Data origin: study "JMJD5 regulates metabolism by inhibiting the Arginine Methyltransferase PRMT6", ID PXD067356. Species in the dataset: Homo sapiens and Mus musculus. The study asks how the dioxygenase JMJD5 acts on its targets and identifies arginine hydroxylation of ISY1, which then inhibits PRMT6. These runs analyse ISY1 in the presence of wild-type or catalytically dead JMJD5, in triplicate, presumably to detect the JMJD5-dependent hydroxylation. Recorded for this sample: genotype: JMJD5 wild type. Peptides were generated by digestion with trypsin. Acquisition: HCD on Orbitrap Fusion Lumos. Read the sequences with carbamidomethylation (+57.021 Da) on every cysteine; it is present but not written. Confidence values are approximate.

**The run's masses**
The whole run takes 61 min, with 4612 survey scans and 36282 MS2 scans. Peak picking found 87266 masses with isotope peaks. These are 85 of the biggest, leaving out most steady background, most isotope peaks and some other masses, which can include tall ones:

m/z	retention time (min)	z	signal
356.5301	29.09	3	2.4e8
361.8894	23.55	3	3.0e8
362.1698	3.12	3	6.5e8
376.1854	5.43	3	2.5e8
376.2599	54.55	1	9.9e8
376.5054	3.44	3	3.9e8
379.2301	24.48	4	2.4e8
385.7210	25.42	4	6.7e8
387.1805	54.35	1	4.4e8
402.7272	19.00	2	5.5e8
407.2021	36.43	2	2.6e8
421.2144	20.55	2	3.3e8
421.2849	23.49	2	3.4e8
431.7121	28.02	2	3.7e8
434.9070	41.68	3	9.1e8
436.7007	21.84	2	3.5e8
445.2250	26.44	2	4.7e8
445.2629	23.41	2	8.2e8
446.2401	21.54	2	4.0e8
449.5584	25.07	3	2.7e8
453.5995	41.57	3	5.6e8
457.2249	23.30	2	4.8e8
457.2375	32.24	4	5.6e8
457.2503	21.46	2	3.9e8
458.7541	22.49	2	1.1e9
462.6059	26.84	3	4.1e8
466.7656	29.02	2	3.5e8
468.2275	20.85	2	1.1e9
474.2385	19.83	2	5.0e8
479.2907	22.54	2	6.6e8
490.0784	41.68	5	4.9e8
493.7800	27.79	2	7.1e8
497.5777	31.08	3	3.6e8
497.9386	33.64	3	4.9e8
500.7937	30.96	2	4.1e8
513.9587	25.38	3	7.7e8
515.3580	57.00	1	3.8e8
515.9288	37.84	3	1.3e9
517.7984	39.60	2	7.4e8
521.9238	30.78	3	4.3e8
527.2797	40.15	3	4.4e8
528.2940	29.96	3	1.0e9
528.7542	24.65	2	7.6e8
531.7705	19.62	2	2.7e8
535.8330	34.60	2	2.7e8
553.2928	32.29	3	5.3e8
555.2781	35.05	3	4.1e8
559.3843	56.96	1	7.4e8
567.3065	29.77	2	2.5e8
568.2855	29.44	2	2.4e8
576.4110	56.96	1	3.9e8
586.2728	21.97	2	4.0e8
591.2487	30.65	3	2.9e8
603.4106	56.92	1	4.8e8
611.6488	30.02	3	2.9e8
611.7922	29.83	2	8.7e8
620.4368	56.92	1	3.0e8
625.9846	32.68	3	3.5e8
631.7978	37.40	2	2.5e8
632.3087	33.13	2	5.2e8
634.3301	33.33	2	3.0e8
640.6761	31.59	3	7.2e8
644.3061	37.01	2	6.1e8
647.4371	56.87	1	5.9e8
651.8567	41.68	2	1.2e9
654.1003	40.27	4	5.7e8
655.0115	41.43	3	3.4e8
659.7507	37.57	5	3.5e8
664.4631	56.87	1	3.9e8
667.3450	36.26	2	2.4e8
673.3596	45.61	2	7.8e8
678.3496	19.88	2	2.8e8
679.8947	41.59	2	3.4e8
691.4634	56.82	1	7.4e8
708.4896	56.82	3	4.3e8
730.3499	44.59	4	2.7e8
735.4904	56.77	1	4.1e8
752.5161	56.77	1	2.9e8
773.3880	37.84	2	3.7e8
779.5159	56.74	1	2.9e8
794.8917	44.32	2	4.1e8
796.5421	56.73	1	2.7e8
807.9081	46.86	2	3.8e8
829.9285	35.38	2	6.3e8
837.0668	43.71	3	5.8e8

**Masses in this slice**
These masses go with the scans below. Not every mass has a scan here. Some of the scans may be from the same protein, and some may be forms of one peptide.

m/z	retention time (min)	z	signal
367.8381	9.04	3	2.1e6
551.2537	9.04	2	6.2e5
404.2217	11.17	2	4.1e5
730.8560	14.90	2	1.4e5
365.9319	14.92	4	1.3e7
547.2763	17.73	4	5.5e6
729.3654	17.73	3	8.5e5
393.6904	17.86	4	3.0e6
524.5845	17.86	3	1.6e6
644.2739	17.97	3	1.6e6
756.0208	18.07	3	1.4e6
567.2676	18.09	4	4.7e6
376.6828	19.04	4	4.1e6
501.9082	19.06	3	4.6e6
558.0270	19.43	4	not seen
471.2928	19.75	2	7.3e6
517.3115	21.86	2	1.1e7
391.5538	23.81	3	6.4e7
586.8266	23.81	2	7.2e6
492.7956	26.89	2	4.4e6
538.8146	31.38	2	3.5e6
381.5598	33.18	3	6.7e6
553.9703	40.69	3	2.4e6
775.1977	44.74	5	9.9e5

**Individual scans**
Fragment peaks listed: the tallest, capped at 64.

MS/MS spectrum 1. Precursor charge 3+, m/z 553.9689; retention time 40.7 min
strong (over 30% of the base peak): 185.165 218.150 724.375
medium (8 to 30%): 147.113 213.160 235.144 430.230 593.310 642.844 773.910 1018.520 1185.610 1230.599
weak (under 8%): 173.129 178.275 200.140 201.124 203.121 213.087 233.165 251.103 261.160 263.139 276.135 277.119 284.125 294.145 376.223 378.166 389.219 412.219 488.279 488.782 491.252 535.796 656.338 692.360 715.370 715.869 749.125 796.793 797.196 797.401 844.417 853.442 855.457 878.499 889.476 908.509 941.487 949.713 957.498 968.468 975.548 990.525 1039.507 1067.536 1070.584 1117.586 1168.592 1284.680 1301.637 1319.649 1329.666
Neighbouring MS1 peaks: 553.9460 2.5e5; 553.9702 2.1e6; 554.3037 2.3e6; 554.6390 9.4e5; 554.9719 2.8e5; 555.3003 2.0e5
Rank 1: LVYVDLLREEPDAK
Confidence: 0.99
Alternatives: n/a
Annotation: 147.113 = y1, 185.165 = a2, 200.140 = y2-H2O, 201.124 = y2-NH3, 213.087 = internal-PD, 213.160 = b2, 218.150 = y2, 235.144 = internal-VY-CO, 263.139 = internal-VY, 284.125 = internal-PDA, 376.223 = b3, 378.166 = internal-YVD, 412.219 = y4-H2O, 430.230 = y4, 491.252 = internal-YVDL, 535.796 = y9++, 593.310 = y10++, 642.844 = y11++, 715.370 = y12-H2O++, 715.869 = y12-NH3++, 724.375 = y12++, 773.910 = y13++, 844.417 = y7, 957.498 = y8, 1070.584 = y9, 1168.592 = y10-NH3, 1185.610 = y10, 1284.680 = y11

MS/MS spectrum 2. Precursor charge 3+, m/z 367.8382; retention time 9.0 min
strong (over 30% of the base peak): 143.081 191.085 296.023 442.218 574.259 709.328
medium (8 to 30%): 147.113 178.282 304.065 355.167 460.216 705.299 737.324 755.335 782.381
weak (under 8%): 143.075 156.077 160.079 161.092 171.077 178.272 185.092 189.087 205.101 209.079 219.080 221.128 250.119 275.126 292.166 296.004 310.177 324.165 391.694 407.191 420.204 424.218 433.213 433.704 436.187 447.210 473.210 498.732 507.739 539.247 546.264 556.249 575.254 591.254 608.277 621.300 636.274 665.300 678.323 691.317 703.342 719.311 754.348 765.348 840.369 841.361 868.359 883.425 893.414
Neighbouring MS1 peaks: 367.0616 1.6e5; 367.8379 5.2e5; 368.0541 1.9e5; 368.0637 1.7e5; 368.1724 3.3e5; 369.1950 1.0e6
Rank 1: SMTSRDNYK
Confidence: 0.99
Alternatives: n/a
Annotation: 147.113 = y1, 191.085 = a2, 219.080 = b2, 292.166 = y2-H2O, 310.177 = y2, 391.694 = y6++, 407.191 = y3-NH3, 424.218 = y3, 433.213 = y7-H2O++, 433.704 = y7-NH3++, 442.218 = y7++, 460.216 = internal-TSRD, 473.210 = internal-SRDN, 498.732 = y8-H2O++, 507.739 = y8++, 539.247 = y4, 678.323 = y5-NH3, 765.348 = y6-NH3, 782.381 = y6, 883.425 = y7

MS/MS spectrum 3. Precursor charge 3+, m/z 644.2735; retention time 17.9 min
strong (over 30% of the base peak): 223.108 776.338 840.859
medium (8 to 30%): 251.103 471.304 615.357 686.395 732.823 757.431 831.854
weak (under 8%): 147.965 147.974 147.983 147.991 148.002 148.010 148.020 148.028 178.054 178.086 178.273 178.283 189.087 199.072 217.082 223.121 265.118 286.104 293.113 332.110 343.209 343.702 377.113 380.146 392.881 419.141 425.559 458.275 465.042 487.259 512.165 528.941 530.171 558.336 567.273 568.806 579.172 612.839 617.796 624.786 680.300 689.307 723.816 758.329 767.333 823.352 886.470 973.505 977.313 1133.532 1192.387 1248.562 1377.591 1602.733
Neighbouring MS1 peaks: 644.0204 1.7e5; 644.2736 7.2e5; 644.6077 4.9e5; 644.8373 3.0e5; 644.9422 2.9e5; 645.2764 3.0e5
Rank 1: SYESSEDCSEAAGSPARK
Confidence: 0.99
Alternatives: n/a
Annotation: 189.087 = internal-ES-CO, 199.072 = internal-ES-H2O, 217.082 = internal-ES, 223.108 = a2, 251.103 = b2, 265.118 = internal-YE-CO, 293.113 = internal-YE, 332.110 = internal-SED, 343.702 = y7++, 377.113 = internal-CSE, 380.146 = b3, 419.141 = internal-SSED, 471.304 = y4, 487.259 = y10++, 558.336 = y5, 567.273 = y11++, 615.357 = y6, 624.786 = y12++, 680.300 = y13-H2O++, 686.395 = y7, 689.307 = y13++, 723.816 = y14-H2O++, 732.823 = y14++, 757.431 = y8, 767.333 = y15-H2O++, 776.338 = y15++, 831.854 = y16-H2O++, 840.859 = y16++, 886.470 = y9, 973.505 = y10, 1133.532 = y11, 1248.562 = y12

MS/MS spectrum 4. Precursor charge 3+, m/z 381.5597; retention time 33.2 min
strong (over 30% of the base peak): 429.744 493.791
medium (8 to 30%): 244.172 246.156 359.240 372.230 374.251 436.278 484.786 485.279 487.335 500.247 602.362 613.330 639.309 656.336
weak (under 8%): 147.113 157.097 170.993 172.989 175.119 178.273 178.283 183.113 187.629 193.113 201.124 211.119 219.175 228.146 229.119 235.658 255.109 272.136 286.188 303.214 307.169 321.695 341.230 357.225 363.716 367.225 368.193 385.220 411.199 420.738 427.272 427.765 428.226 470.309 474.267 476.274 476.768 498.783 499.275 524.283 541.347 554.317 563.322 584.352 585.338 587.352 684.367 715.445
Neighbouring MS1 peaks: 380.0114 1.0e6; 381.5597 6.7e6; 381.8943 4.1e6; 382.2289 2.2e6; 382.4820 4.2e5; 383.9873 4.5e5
Rank 1: [Carbamyl]-LDRLDLARK
Confidence: 0.90
Alternatives: n/a
Annotation: 147.113 = y1, 157.097 = b1, 187.629 = y3++, 201.124 = internal-LD-CO, 228.146 = internal-AR, 229.119 = internal-LD, 235.658 = y4-NH3++, 244.172 = y4++, 272.136 = internal-DR, 286.188 = y2-NH3, 303.214 = y2, 341.230 = internal-LAR, 357.225 = y3-NH3, 374.251 = y3, 385.220 = internal-DRL, 411.199 = b3-NH3, 427.272 = y7-H2O++, 427.765 = y7-NH3++, 428.226 = b3, 436.278 = y7++, 470.309 = y4-NH3, 484.786 = y8-H2O++, 485.279 = y8-NH3++, 487.335 = y4, 493.791 = y8++, 498.783 = b8++, 500.247 = internal-DRLD, 524.283 = b4-NH3, 584.352 = y5-H2O, 585.338 = y5-NH3, 602.362 = y5, 639.309 = b5-NH3, 656.336 = b5, 715.445 = y6

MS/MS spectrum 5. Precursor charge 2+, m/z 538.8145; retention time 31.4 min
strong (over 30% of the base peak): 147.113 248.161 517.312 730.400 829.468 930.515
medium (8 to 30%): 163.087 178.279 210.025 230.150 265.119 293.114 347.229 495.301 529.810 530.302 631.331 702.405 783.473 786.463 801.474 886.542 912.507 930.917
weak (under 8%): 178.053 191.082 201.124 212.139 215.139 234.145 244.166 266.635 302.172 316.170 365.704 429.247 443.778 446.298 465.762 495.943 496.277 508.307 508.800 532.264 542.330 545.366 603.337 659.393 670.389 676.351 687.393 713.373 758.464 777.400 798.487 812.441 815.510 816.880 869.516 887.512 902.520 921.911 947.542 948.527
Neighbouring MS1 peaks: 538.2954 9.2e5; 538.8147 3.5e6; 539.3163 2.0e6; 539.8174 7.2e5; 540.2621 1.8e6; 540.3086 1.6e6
Rank 1: [Carbamyl]-FANRVVVTK
Confidence: 0.85
Alternatives: n/a
Annotation: 147.113 = y1, 163.087 = a1, 191.082 = b1, 201.124 = internal-VT, 215.139 = y4-NH3++, 230.150 = y2-H2O, 248.161 = y2, 266.635 = b4++, 316.170 = b5++, 347.229 = y3, 365.704 = b6++, 443.778 = y8++, 446.298 = y4, 465.762 = b8++, 529.810 = precursor-H2O++, 530.302 = precursor-NH3++, 532.264 = b4, 545.366 = y5, 603.337 = a5, 631.331 = b5, 702.405 = a6, 713.373 = b6-NH3, 730.400 = b6, 798.487 = y7-NH3, 801.474 = a7, 812.441 = b7-NH3, 815.510 = y7, 829.468 = b7, 869.516 = y8-NH3, 886.542 = y8, 902.520 = a8, 912.507 = b8-H2O, 930.515 = b8

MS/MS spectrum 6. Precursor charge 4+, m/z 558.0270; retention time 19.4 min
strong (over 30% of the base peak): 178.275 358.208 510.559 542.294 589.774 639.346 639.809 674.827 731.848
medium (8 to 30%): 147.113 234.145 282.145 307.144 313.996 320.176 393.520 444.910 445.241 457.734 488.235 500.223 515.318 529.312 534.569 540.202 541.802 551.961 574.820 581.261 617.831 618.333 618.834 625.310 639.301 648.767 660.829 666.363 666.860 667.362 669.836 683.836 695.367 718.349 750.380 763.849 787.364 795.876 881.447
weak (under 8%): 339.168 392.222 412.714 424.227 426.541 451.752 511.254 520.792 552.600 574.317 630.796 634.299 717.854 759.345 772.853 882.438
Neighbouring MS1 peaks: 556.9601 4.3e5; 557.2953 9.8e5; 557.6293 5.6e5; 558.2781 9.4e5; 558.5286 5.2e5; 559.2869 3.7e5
Rank 1: [Carbamyl]-NRADHRSSPNVANQPPSPGGK
Confidence: 0.70
Alternatives: n/a
Annotation: 147.113 = y1, 282.145 = internal-PPS, 320.176 = y7++, 339.168 = internal-PSPG, 358.208 = y4, 393.520 = b10+++, 426.541 = b11+++, 445.241 = y5, 488.235 = b13+++, 500.223 = b4, 542.294 = y6, 581.261 = b10-NH3++, 589.774 = b10++, 630.796 = b11-NH3++, 639.346 = y7, 674.827 = b12++, 731.848 = b13++, 750.380 = y8-NH3, 787.364 = b14-NH3++, 795.876 = b14++, 881.447 = y9

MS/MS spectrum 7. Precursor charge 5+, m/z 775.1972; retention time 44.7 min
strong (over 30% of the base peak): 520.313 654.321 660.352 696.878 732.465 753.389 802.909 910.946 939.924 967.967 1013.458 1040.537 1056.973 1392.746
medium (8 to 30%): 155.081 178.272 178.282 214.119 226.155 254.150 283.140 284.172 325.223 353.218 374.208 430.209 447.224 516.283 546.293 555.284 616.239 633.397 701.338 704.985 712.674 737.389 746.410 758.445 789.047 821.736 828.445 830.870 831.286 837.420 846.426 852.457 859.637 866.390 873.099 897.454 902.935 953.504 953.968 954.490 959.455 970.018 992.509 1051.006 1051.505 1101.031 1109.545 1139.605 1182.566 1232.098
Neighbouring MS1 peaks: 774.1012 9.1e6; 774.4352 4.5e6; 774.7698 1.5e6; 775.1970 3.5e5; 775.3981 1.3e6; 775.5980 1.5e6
Rank 1: no reliable match

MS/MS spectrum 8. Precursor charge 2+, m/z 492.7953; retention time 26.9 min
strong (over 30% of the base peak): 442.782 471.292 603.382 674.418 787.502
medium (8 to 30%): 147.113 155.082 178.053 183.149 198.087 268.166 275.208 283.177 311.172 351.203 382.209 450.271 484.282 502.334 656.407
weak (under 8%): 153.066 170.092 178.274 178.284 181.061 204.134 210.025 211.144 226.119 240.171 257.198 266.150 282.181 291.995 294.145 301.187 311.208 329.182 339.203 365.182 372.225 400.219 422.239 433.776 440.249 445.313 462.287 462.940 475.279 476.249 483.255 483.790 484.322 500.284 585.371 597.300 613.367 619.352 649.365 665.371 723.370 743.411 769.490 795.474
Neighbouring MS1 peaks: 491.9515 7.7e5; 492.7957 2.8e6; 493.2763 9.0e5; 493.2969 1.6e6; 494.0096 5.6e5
Rank 1: [Carbamyl]-GPLATGGIKK
Confidence: 0.85
Alternatives: n/a
Annotation: 147.113 = y1, 170.092 = a2, 183.149 = internal-PL-CO, 198.087 = b2, 211.144 = internal-PL, 257.198 = y2-H2O, 275.208 = y2, 282.181 = internal-PLA, 283.177 = a3, 311.172 = b3, 329.182 = internal-TGGI, 382.209 = b4, 433.776 = y9-H2O++, 440.249 = internal-PLATG, 442.782 = y9++, 445.313 = y4, 483.255 = b5, 483.790 = precursor-H2O++, 484.282 = precursor-NH3++, 502.334 = y5, 585.371 = y6-H2O, 597.300 = b7, 603.382 = y6, 656.407 = y7-H2O, 674.418 = y7, 769.490 = y8-H2O, 787.502 = y8

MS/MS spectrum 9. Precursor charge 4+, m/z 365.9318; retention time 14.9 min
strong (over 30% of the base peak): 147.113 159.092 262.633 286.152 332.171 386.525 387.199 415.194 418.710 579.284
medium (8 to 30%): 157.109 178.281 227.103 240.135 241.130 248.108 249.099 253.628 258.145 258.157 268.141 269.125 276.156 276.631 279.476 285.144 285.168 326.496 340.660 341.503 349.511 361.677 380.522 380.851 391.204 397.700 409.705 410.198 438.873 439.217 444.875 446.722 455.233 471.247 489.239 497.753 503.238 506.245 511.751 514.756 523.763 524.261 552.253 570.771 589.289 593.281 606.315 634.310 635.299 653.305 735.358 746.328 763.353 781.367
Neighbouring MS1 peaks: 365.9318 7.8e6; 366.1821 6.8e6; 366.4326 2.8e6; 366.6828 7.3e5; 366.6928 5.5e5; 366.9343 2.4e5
Rank 1: REEHQRWYEK
Confidence: 0.99
Alternatives: n/a
Annotation: 147.113 = y1, 159.092 = imm. W, 258.145 = y2-H2O, 258.157 = a2, 268.141 = b2-H2O, 269.125 = b2-NH3, 276.156 = y2, 276.631 = b4++, 279.476 = b6+++, 285.168 = internal-QR, 286.152 = b2, 340.660 = b5++, 341.503 = b7+++, 349.511 = y7+++, 361.677 = precursor-NH3++++, 387.199 = a3, 391.204 = y5++, 409.705 = b6-H2O++, 410.198 = b6-NH3++, 415.194 = b3, 418.710 = b6++, 438.873 = b9+++, 439.217 = y3, 446.722 = y6-NH3++, 455.233 = y6++, 471.247 = internal-QRW, 503.238 = b7-NH3++, 511.751 = b7++, 514.756 = y7-H2O++, 523.763 = y7++, 524.261 = a4, 552.253 = b4, 579.284 = y8-H2O++, 593.281 = b8++, 634.310 = internal-QRWY, 635.299 = internal-RWYE

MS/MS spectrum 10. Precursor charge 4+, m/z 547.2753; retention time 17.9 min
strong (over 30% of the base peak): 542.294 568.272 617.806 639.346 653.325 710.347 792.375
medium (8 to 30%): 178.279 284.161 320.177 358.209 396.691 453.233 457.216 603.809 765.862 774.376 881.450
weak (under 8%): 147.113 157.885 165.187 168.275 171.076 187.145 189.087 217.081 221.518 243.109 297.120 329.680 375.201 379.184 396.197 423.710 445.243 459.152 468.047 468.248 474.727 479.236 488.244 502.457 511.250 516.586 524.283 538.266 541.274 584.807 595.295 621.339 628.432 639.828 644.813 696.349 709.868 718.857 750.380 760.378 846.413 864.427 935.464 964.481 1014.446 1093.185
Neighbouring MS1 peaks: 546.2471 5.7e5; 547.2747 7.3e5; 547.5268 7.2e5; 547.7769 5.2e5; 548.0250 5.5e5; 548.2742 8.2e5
Rank 1: NRADHRSSPNVANQPPSPGGK
Confidence: 0.99
Alternatives: n/a
Annotation: 147.113 = y1, 243.109 = internal-NQ, 320.177 = y7++, 358.209 = y4, 375.201 = y8-H2O++, 379.184 = b10+++, 445.243 = y5, 457.216 = b4, 511.250 = b9++, 516.586 = b14+++, 524.283 = y6-H2O, 542.294 = y6, 568.272 = b10++, 617.806 = b11++, 621.339 = y7-H2O, 639.346 = y7, 644.813 = b12-NH3++, 653.325 = b12++, 710.347 = b13++, 718.857 = y15++, 750.380 = b6, 765.862 = b14-NH3++, 774.376 = b14++, 864.427 = y9-NH3, 881.450 = y9, 935.464 = y10-NH3

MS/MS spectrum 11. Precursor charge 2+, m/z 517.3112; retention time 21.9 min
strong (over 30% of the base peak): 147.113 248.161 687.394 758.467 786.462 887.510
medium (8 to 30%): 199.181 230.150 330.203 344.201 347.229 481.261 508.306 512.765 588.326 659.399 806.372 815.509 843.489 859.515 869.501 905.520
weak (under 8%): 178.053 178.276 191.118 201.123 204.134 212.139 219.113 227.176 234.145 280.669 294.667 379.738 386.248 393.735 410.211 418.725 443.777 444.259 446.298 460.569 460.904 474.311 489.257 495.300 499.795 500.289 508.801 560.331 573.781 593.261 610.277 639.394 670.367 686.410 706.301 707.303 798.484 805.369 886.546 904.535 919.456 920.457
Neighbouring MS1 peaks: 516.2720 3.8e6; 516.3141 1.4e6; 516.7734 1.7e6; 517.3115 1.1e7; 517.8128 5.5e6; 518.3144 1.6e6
Compared with scan 5, this peptide measures about 43.01 Da lighter. Shared peaks include that scan's y1, y2, y3, y4, y7, y8 and y8++. Moved by the same mass, divided by the ion's charge: scan 5's b4 to 489.257, b5 to 588.326, b5++ to 294.667, b6 to 687.394, b6++ to 344.201.
Rank 1: FANRVVVTK
Confidence: 0.99
Alternatives: n/a
Annotation: 147.113 = y1, 191.118 = a2, 201.123 = internal-VT, 219.113 = b2, 230.150 = y2-H2O, 248.161 = y2, 294.667 = b5++, 330.203 = y3-NH3, 344.201 = b6++, 347.229 = y3, 393.735 = b7++, 443.777 = y8++, 444.259 = b8++, 446.298 = y4, 489.257 = b4, 508.306 = precursor-H2O++, 508.801 = precursor-NH3++, 560.331 = a5, 588.326 = b5, 659.399 = a6, 670.367 = b6-NH3, 687.394 = b6, 758.467 = a7, 786.462 = b7, 798.484 = y7-NH3, 815.509 = y7, 859.515 = a8, 869.501 = b8-H2O, 886.546 = y8, 887.510 = b8

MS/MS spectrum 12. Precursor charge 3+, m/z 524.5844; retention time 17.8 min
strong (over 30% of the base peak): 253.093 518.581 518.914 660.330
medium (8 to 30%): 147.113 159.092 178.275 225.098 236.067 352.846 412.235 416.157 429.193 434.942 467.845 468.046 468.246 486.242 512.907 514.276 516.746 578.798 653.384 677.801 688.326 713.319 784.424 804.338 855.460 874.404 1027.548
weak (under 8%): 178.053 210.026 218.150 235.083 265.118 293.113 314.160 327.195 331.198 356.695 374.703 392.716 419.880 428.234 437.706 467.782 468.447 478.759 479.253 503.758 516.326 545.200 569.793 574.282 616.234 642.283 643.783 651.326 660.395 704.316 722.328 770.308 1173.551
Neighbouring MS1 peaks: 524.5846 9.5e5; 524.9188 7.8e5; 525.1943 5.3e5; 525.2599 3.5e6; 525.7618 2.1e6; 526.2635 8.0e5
Rank 1: DHYEATAMHRAAAK
Confidence: 0.99
Alternatives: n/a
Annotation: 147.113 = y1, 218.150 = y2, 225.098 = a2, 235.083 = b2-H2O, 253.093 = b2, 265.118 = internal-YE-CO, 293.113 = internal-YE, 327.195 = y6++, 392.716 = y7++, 416.157 = b3, 428.234 = y8++, 478.759 = y9++, 486.242 = y13+++, 514.276 = y10++, 516.326 = y5, 518.581 = precursor-H2O+++, 518.914 = precursor-NH3+++, 545.200 = b4, 569.793 = y11-H2O++, 578.798 = y11++, 616.234 = b5, 642.283 = b11++, 651.326 = y12-H2O++, 653.384 = y6, 660.330 = y12++, 677.801 = b12++, 704.316 = b13-H2O++, 713.319 = b13++, 770.308 = b7-H2O, 784.424 = y7, 855.460 = y8, 1027.548 = y10

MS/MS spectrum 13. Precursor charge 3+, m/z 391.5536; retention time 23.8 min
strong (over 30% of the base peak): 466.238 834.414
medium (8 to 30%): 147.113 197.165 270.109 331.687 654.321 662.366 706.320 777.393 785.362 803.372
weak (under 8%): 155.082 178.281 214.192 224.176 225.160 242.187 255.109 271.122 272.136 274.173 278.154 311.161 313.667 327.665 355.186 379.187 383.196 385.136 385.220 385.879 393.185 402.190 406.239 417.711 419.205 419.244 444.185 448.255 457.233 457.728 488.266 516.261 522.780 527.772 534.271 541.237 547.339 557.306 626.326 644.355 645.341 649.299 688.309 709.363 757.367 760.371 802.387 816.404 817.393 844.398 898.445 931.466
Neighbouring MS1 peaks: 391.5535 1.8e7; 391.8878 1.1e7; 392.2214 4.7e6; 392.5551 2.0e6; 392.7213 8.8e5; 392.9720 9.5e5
Rank 1: KLPGDDRLMK
Confidence: 0.99
Alternatives: n/a
Annotation: 147.113 = y1, 155.082 = internal-PG, 214.192 = a2, 224.176 = b2-H2O, 225.160 = b2-NH3, 242.187 = b2, 270.109 = internal-PGD, 272.136 = internal-DR, 274.173 = y4++, 278.154 = y2, 311.161 = y8+++, 331.687 = y5++, 383.196 = b7-NH3++, 385.136 = internal-PGDD, 385.220 = internal-DRL, 385.879 = precursor-NH3+++, 417.711 = y7++, 444.185 = internal-GDDR, 448.255 = b8++, 457.233 = y8-H2O++, 457.728 = y8-NH3++, 466.238 = y8++, 516.261 = internal-DRLM, 522.780 = y9++, 541.237 = internal-PGDDR, 547.339 = y4, 644.355 = y5-H2O, 645.341 = y5-NH3, 654.321 = internal-PGDDRL, 662.366 = y5, 760.371 = y6-NH3, 777.393 = y6, 816.404 = y7-H2O, 817.393 = y7-NH3, 834.414 = y7, 931.466 = y8

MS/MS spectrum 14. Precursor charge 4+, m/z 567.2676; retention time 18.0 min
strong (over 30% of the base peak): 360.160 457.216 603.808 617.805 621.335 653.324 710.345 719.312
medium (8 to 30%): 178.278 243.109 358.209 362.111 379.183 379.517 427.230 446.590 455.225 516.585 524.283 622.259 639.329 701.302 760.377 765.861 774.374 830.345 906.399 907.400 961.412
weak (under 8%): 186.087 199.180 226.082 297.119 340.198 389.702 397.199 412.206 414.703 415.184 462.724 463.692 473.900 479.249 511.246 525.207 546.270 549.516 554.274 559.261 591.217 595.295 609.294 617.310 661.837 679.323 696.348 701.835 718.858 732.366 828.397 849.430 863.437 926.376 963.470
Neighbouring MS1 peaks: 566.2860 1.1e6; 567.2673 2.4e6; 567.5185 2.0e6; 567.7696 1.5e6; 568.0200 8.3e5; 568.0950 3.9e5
Against scan 10, this peptide measures about 79.97 Da heavier. The peaks in common include scan 10's b9++, b10+++, b11++, b12++, b13++, b14++, b14+++ and y4. Shifted by that mass, divided by the ion's charge: that scan's y5 to 525.207, y6 to 622.259, y7 to 719.312, y7++ to 360.160, y9 to 961.412.
Rank 1: NRADHRSSPNVANQPPS[Phospho]PGGK
Confidence: 0.98
Alternatives: n/a
Annotation: 186.087 = internal-AN, 243.109 = internal-NQ, 340.198 = y4-H2O, 358.209 = y4, 360.160 = y7++, 362.111 = internal-PPS[Phospho], 379.183 = b10+++, 379.517 = b10+++ M+1, 412.206 = b11+++, 415.184 = y8-H2O++, 427.230 = y5-H3PO4, 457.216 = b4, 462.724 = b8++, 473.900 = b13+++, 511.246 = b9++, 516.585 = b14+++, 524.283 = y6-H3PO4, 525.207 = y5, 559.261 = b10-H2O++, 609.294 = b11-NH3++, 617.805 = b11++, 621.335 = y7-H3PO4, 622.259 = y6, 653.324 = b12++, 701.302 = y7-H2O, 701.835 = b13-NH3++, 710.345 = b13++, 719.312 = y7, 732.366 = b6-H2O, 765.861 = b14-NH3++, 774.374 = b14++, 830.345 = y8-NH3, 863.437 = y9-H3PO4, 961.412 = y9

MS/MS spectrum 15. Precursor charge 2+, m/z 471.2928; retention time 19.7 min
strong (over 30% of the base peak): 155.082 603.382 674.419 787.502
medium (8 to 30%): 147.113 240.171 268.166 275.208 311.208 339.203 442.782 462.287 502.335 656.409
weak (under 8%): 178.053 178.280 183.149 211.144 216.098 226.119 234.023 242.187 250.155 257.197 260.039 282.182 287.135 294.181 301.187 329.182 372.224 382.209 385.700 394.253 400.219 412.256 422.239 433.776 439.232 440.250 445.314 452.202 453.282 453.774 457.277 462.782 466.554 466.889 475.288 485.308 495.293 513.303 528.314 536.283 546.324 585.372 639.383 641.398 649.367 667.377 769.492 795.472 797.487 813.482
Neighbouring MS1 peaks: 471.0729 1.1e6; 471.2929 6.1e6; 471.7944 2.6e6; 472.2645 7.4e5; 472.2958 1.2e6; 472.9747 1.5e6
Against scan 8, this peptide measures about 43.00 Da lighter. Shared peaks include that scan's y1, y2, y4, y5, y6, y7, y8 and y9++. Shifted by that mass: scan 8's b2 to 155.082, b3 to 268.166, b4 to 339.203, b5 to 440.250.
Rank 1: GPLATGGIKK
Confidence: 0.99
Alternatives: n/a
Annotation: 147.113 = y1, 155.082 = b2, 183.149 = internal-PL-CO, 211.144 = internal-PL, 216.098 = internal-TGG, 240.171 = a3, 242.187 = internal-IK, 250.155 = b3-H2O, 257.197 = y2-H2O, 268.166 = b3, 275.208 = y2, 282.182 = internal-PLA, 287.135 = internal-ATGG, 311.208 = a4, 329.182 = internal-TGGI, 339.203 = b4, 394.253 = y8++, 412.256 = a5, 422.239 = b5-H2O, 433.776 = y9-H2O++, 440.250 = b5, 442.782 = y9++, 445.314 = y4, 462.287 = precursor-H2O++, 462.782 = precursor-NH3++, 485.308 = y5-NH3, 502.335 = y5, 536.283 = b7-H2O, 585.372 = y6-H2O, 603.382 = y6, 639.383 = a8, 649.367 = b8-H2O, 656.409 = y7-H2O, 667.377 = b8, 674.419 = y7, 769.492 = y8-H2O, 787.502 = y8, 795.472 = b9

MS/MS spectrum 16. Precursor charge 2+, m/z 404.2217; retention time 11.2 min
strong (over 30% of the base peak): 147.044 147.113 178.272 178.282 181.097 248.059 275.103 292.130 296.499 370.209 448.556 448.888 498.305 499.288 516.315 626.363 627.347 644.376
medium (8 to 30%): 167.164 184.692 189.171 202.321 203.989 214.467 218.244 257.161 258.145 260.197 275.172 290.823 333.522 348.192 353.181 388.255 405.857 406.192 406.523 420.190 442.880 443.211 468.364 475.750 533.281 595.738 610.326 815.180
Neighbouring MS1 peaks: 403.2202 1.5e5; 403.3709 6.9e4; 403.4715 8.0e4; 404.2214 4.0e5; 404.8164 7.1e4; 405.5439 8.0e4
Rank 1: YGAQLQK
Confidence: 0.98
Alternatives: n/a
Annotation: 147.113 = y1, 257.161 = y2-H2O, 258.145 = y2-NH3, 275.172 = y2, 292.130 = b3, 370.209 = internal-QLQ, 388.255 = y3, 420.190 = b4, 498.305 = y4-H2O, 499.288 = y4-NH3, 516.315 = y4, 533.281 = b5, 627.347 = y6-NH3, 644.376 = y6

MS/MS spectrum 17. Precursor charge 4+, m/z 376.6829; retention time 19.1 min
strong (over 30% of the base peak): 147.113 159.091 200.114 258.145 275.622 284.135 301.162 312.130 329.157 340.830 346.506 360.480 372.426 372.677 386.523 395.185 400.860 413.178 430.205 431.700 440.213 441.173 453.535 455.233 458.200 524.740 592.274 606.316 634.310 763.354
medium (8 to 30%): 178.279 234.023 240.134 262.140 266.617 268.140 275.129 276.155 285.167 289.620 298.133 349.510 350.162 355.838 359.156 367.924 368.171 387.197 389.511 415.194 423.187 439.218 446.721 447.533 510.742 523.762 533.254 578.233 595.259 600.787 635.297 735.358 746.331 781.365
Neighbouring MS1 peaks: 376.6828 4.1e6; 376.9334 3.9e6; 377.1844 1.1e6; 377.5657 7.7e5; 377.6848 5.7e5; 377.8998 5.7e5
Against scan 9, the neutral mass is about 43.00 Da heavier. Shared peaks include that scan's y1, y2, y3, y6++, y7++ and y7+++. Shifted by that mass, divided by the ion's charge: scan 9's b2 to 329.157, b3 to 458.200, b4 to 595.259, b4++ to 298.133, b6++ to 440.213.
Rank 1: [Carbamyl]-REEHQRWYEK
Confidence: 0.85
Alternatives: n/a
Annotation: 147.113 = y1, 159.091 = imm. W, 200.114 = b1, 258.145 = y2-H2O, 276.155 = y2, 285.167 = internal-QR, 289.620 = b4-NH3++, 298.133 = b4++, 301.162 = a2, 312.130 = b2-NH3, 329.157 = b2, 349.510 = y7+++, 355.838 = b7+++, 372.426 = precursor-NH3++++, 372.677 = precursor-NH3++++ M+1, 430.205 = a3, 431.700 = b6-NH3++, 439.218 = y3, 440.213 = b6++, 441.173 = b3-NH3, 446.721 = y6-NH3++, 455.233 = y6++, 458.200 = b3, 523.762 = y7++, 524.740 = b7-NH3++, 533.254 = b7++, 578.233 = b4-NH3, 595.259 = b4, 634.310 = internal-QRWY, 635.297 = internal-RWYE

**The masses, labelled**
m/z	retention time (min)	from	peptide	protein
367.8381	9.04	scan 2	SMTSRDNYK	ALKBH5
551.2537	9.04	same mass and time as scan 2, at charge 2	SMTSRDNYK	ALKBH5
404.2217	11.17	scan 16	YGAQLQK	ALKBH5
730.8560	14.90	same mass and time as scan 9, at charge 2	REEHQRWYEK	AFDN
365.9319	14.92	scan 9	REEHQRWYEK	AFDN
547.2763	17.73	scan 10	NRADHRSSPNVANQPPSPGGK	AFDN
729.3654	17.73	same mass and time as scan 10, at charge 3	NRADHRSSPNVANQPPSPGGK	AFDN
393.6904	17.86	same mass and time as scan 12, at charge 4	DHYEATAMHRAAAK	PSMD10
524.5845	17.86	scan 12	DHYEATAMHRAAAK	PSMD10
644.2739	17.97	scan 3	SYESSEDCSEAAGSPARK	ALKBH5
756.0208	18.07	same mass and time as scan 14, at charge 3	NRADHRSSPNVANQPPS[Phospho]PGGK	AFDN
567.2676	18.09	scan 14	NRADHRSSPNVANQPPS[Phospho]PGGK	AFDN
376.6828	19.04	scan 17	[Carbamyl]-REEHQRWYEK	AFDN
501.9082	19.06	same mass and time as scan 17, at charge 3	[Carbamyl]-REEHQRWYEK	AFDN
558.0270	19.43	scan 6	[Carbamyl]-NRADHRSSPNVANQPPSPGGK (uncertain)	AFDN, if the peptide is right
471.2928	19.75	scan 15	GPLATGGIKK	TMA7 (or a close relative)
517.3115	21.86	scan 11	FANRVVVTK	U2AF2
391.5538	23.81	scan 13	KLPGDDRLMK	AFDN
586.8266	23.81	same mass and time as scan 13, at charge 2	KLPGDDRLMK	AFDN
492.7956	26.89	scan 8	[Carbamyl]-GPLATGGIKK	TMA7 (or a close relative)
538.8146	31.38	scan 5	[Carbamyl]-FANRVVVTK	U2AF2
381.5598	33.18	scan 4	[Carbamyl]-LDRLDLARK	COPE
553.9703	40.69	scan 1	LVYVDLLREEPDAK	BCOR
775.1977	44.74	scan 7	unlabelled	-

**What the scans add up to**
- Scans 2, 3 and 16: 3 peptides of RNA demethylase ALKBH5 (ALKBH5, Q6P6C2). These scans cover residues 16-24, 141-147 and 371-388 of its 394 residues.
- Scans 9, 10, 13, 14 and 17: 3 peptides of Afadin (AFDN, P55196). These scans cover residues 1156-1186 and 1412-1421 of its 1824 residues. Scan 6 may belong here too.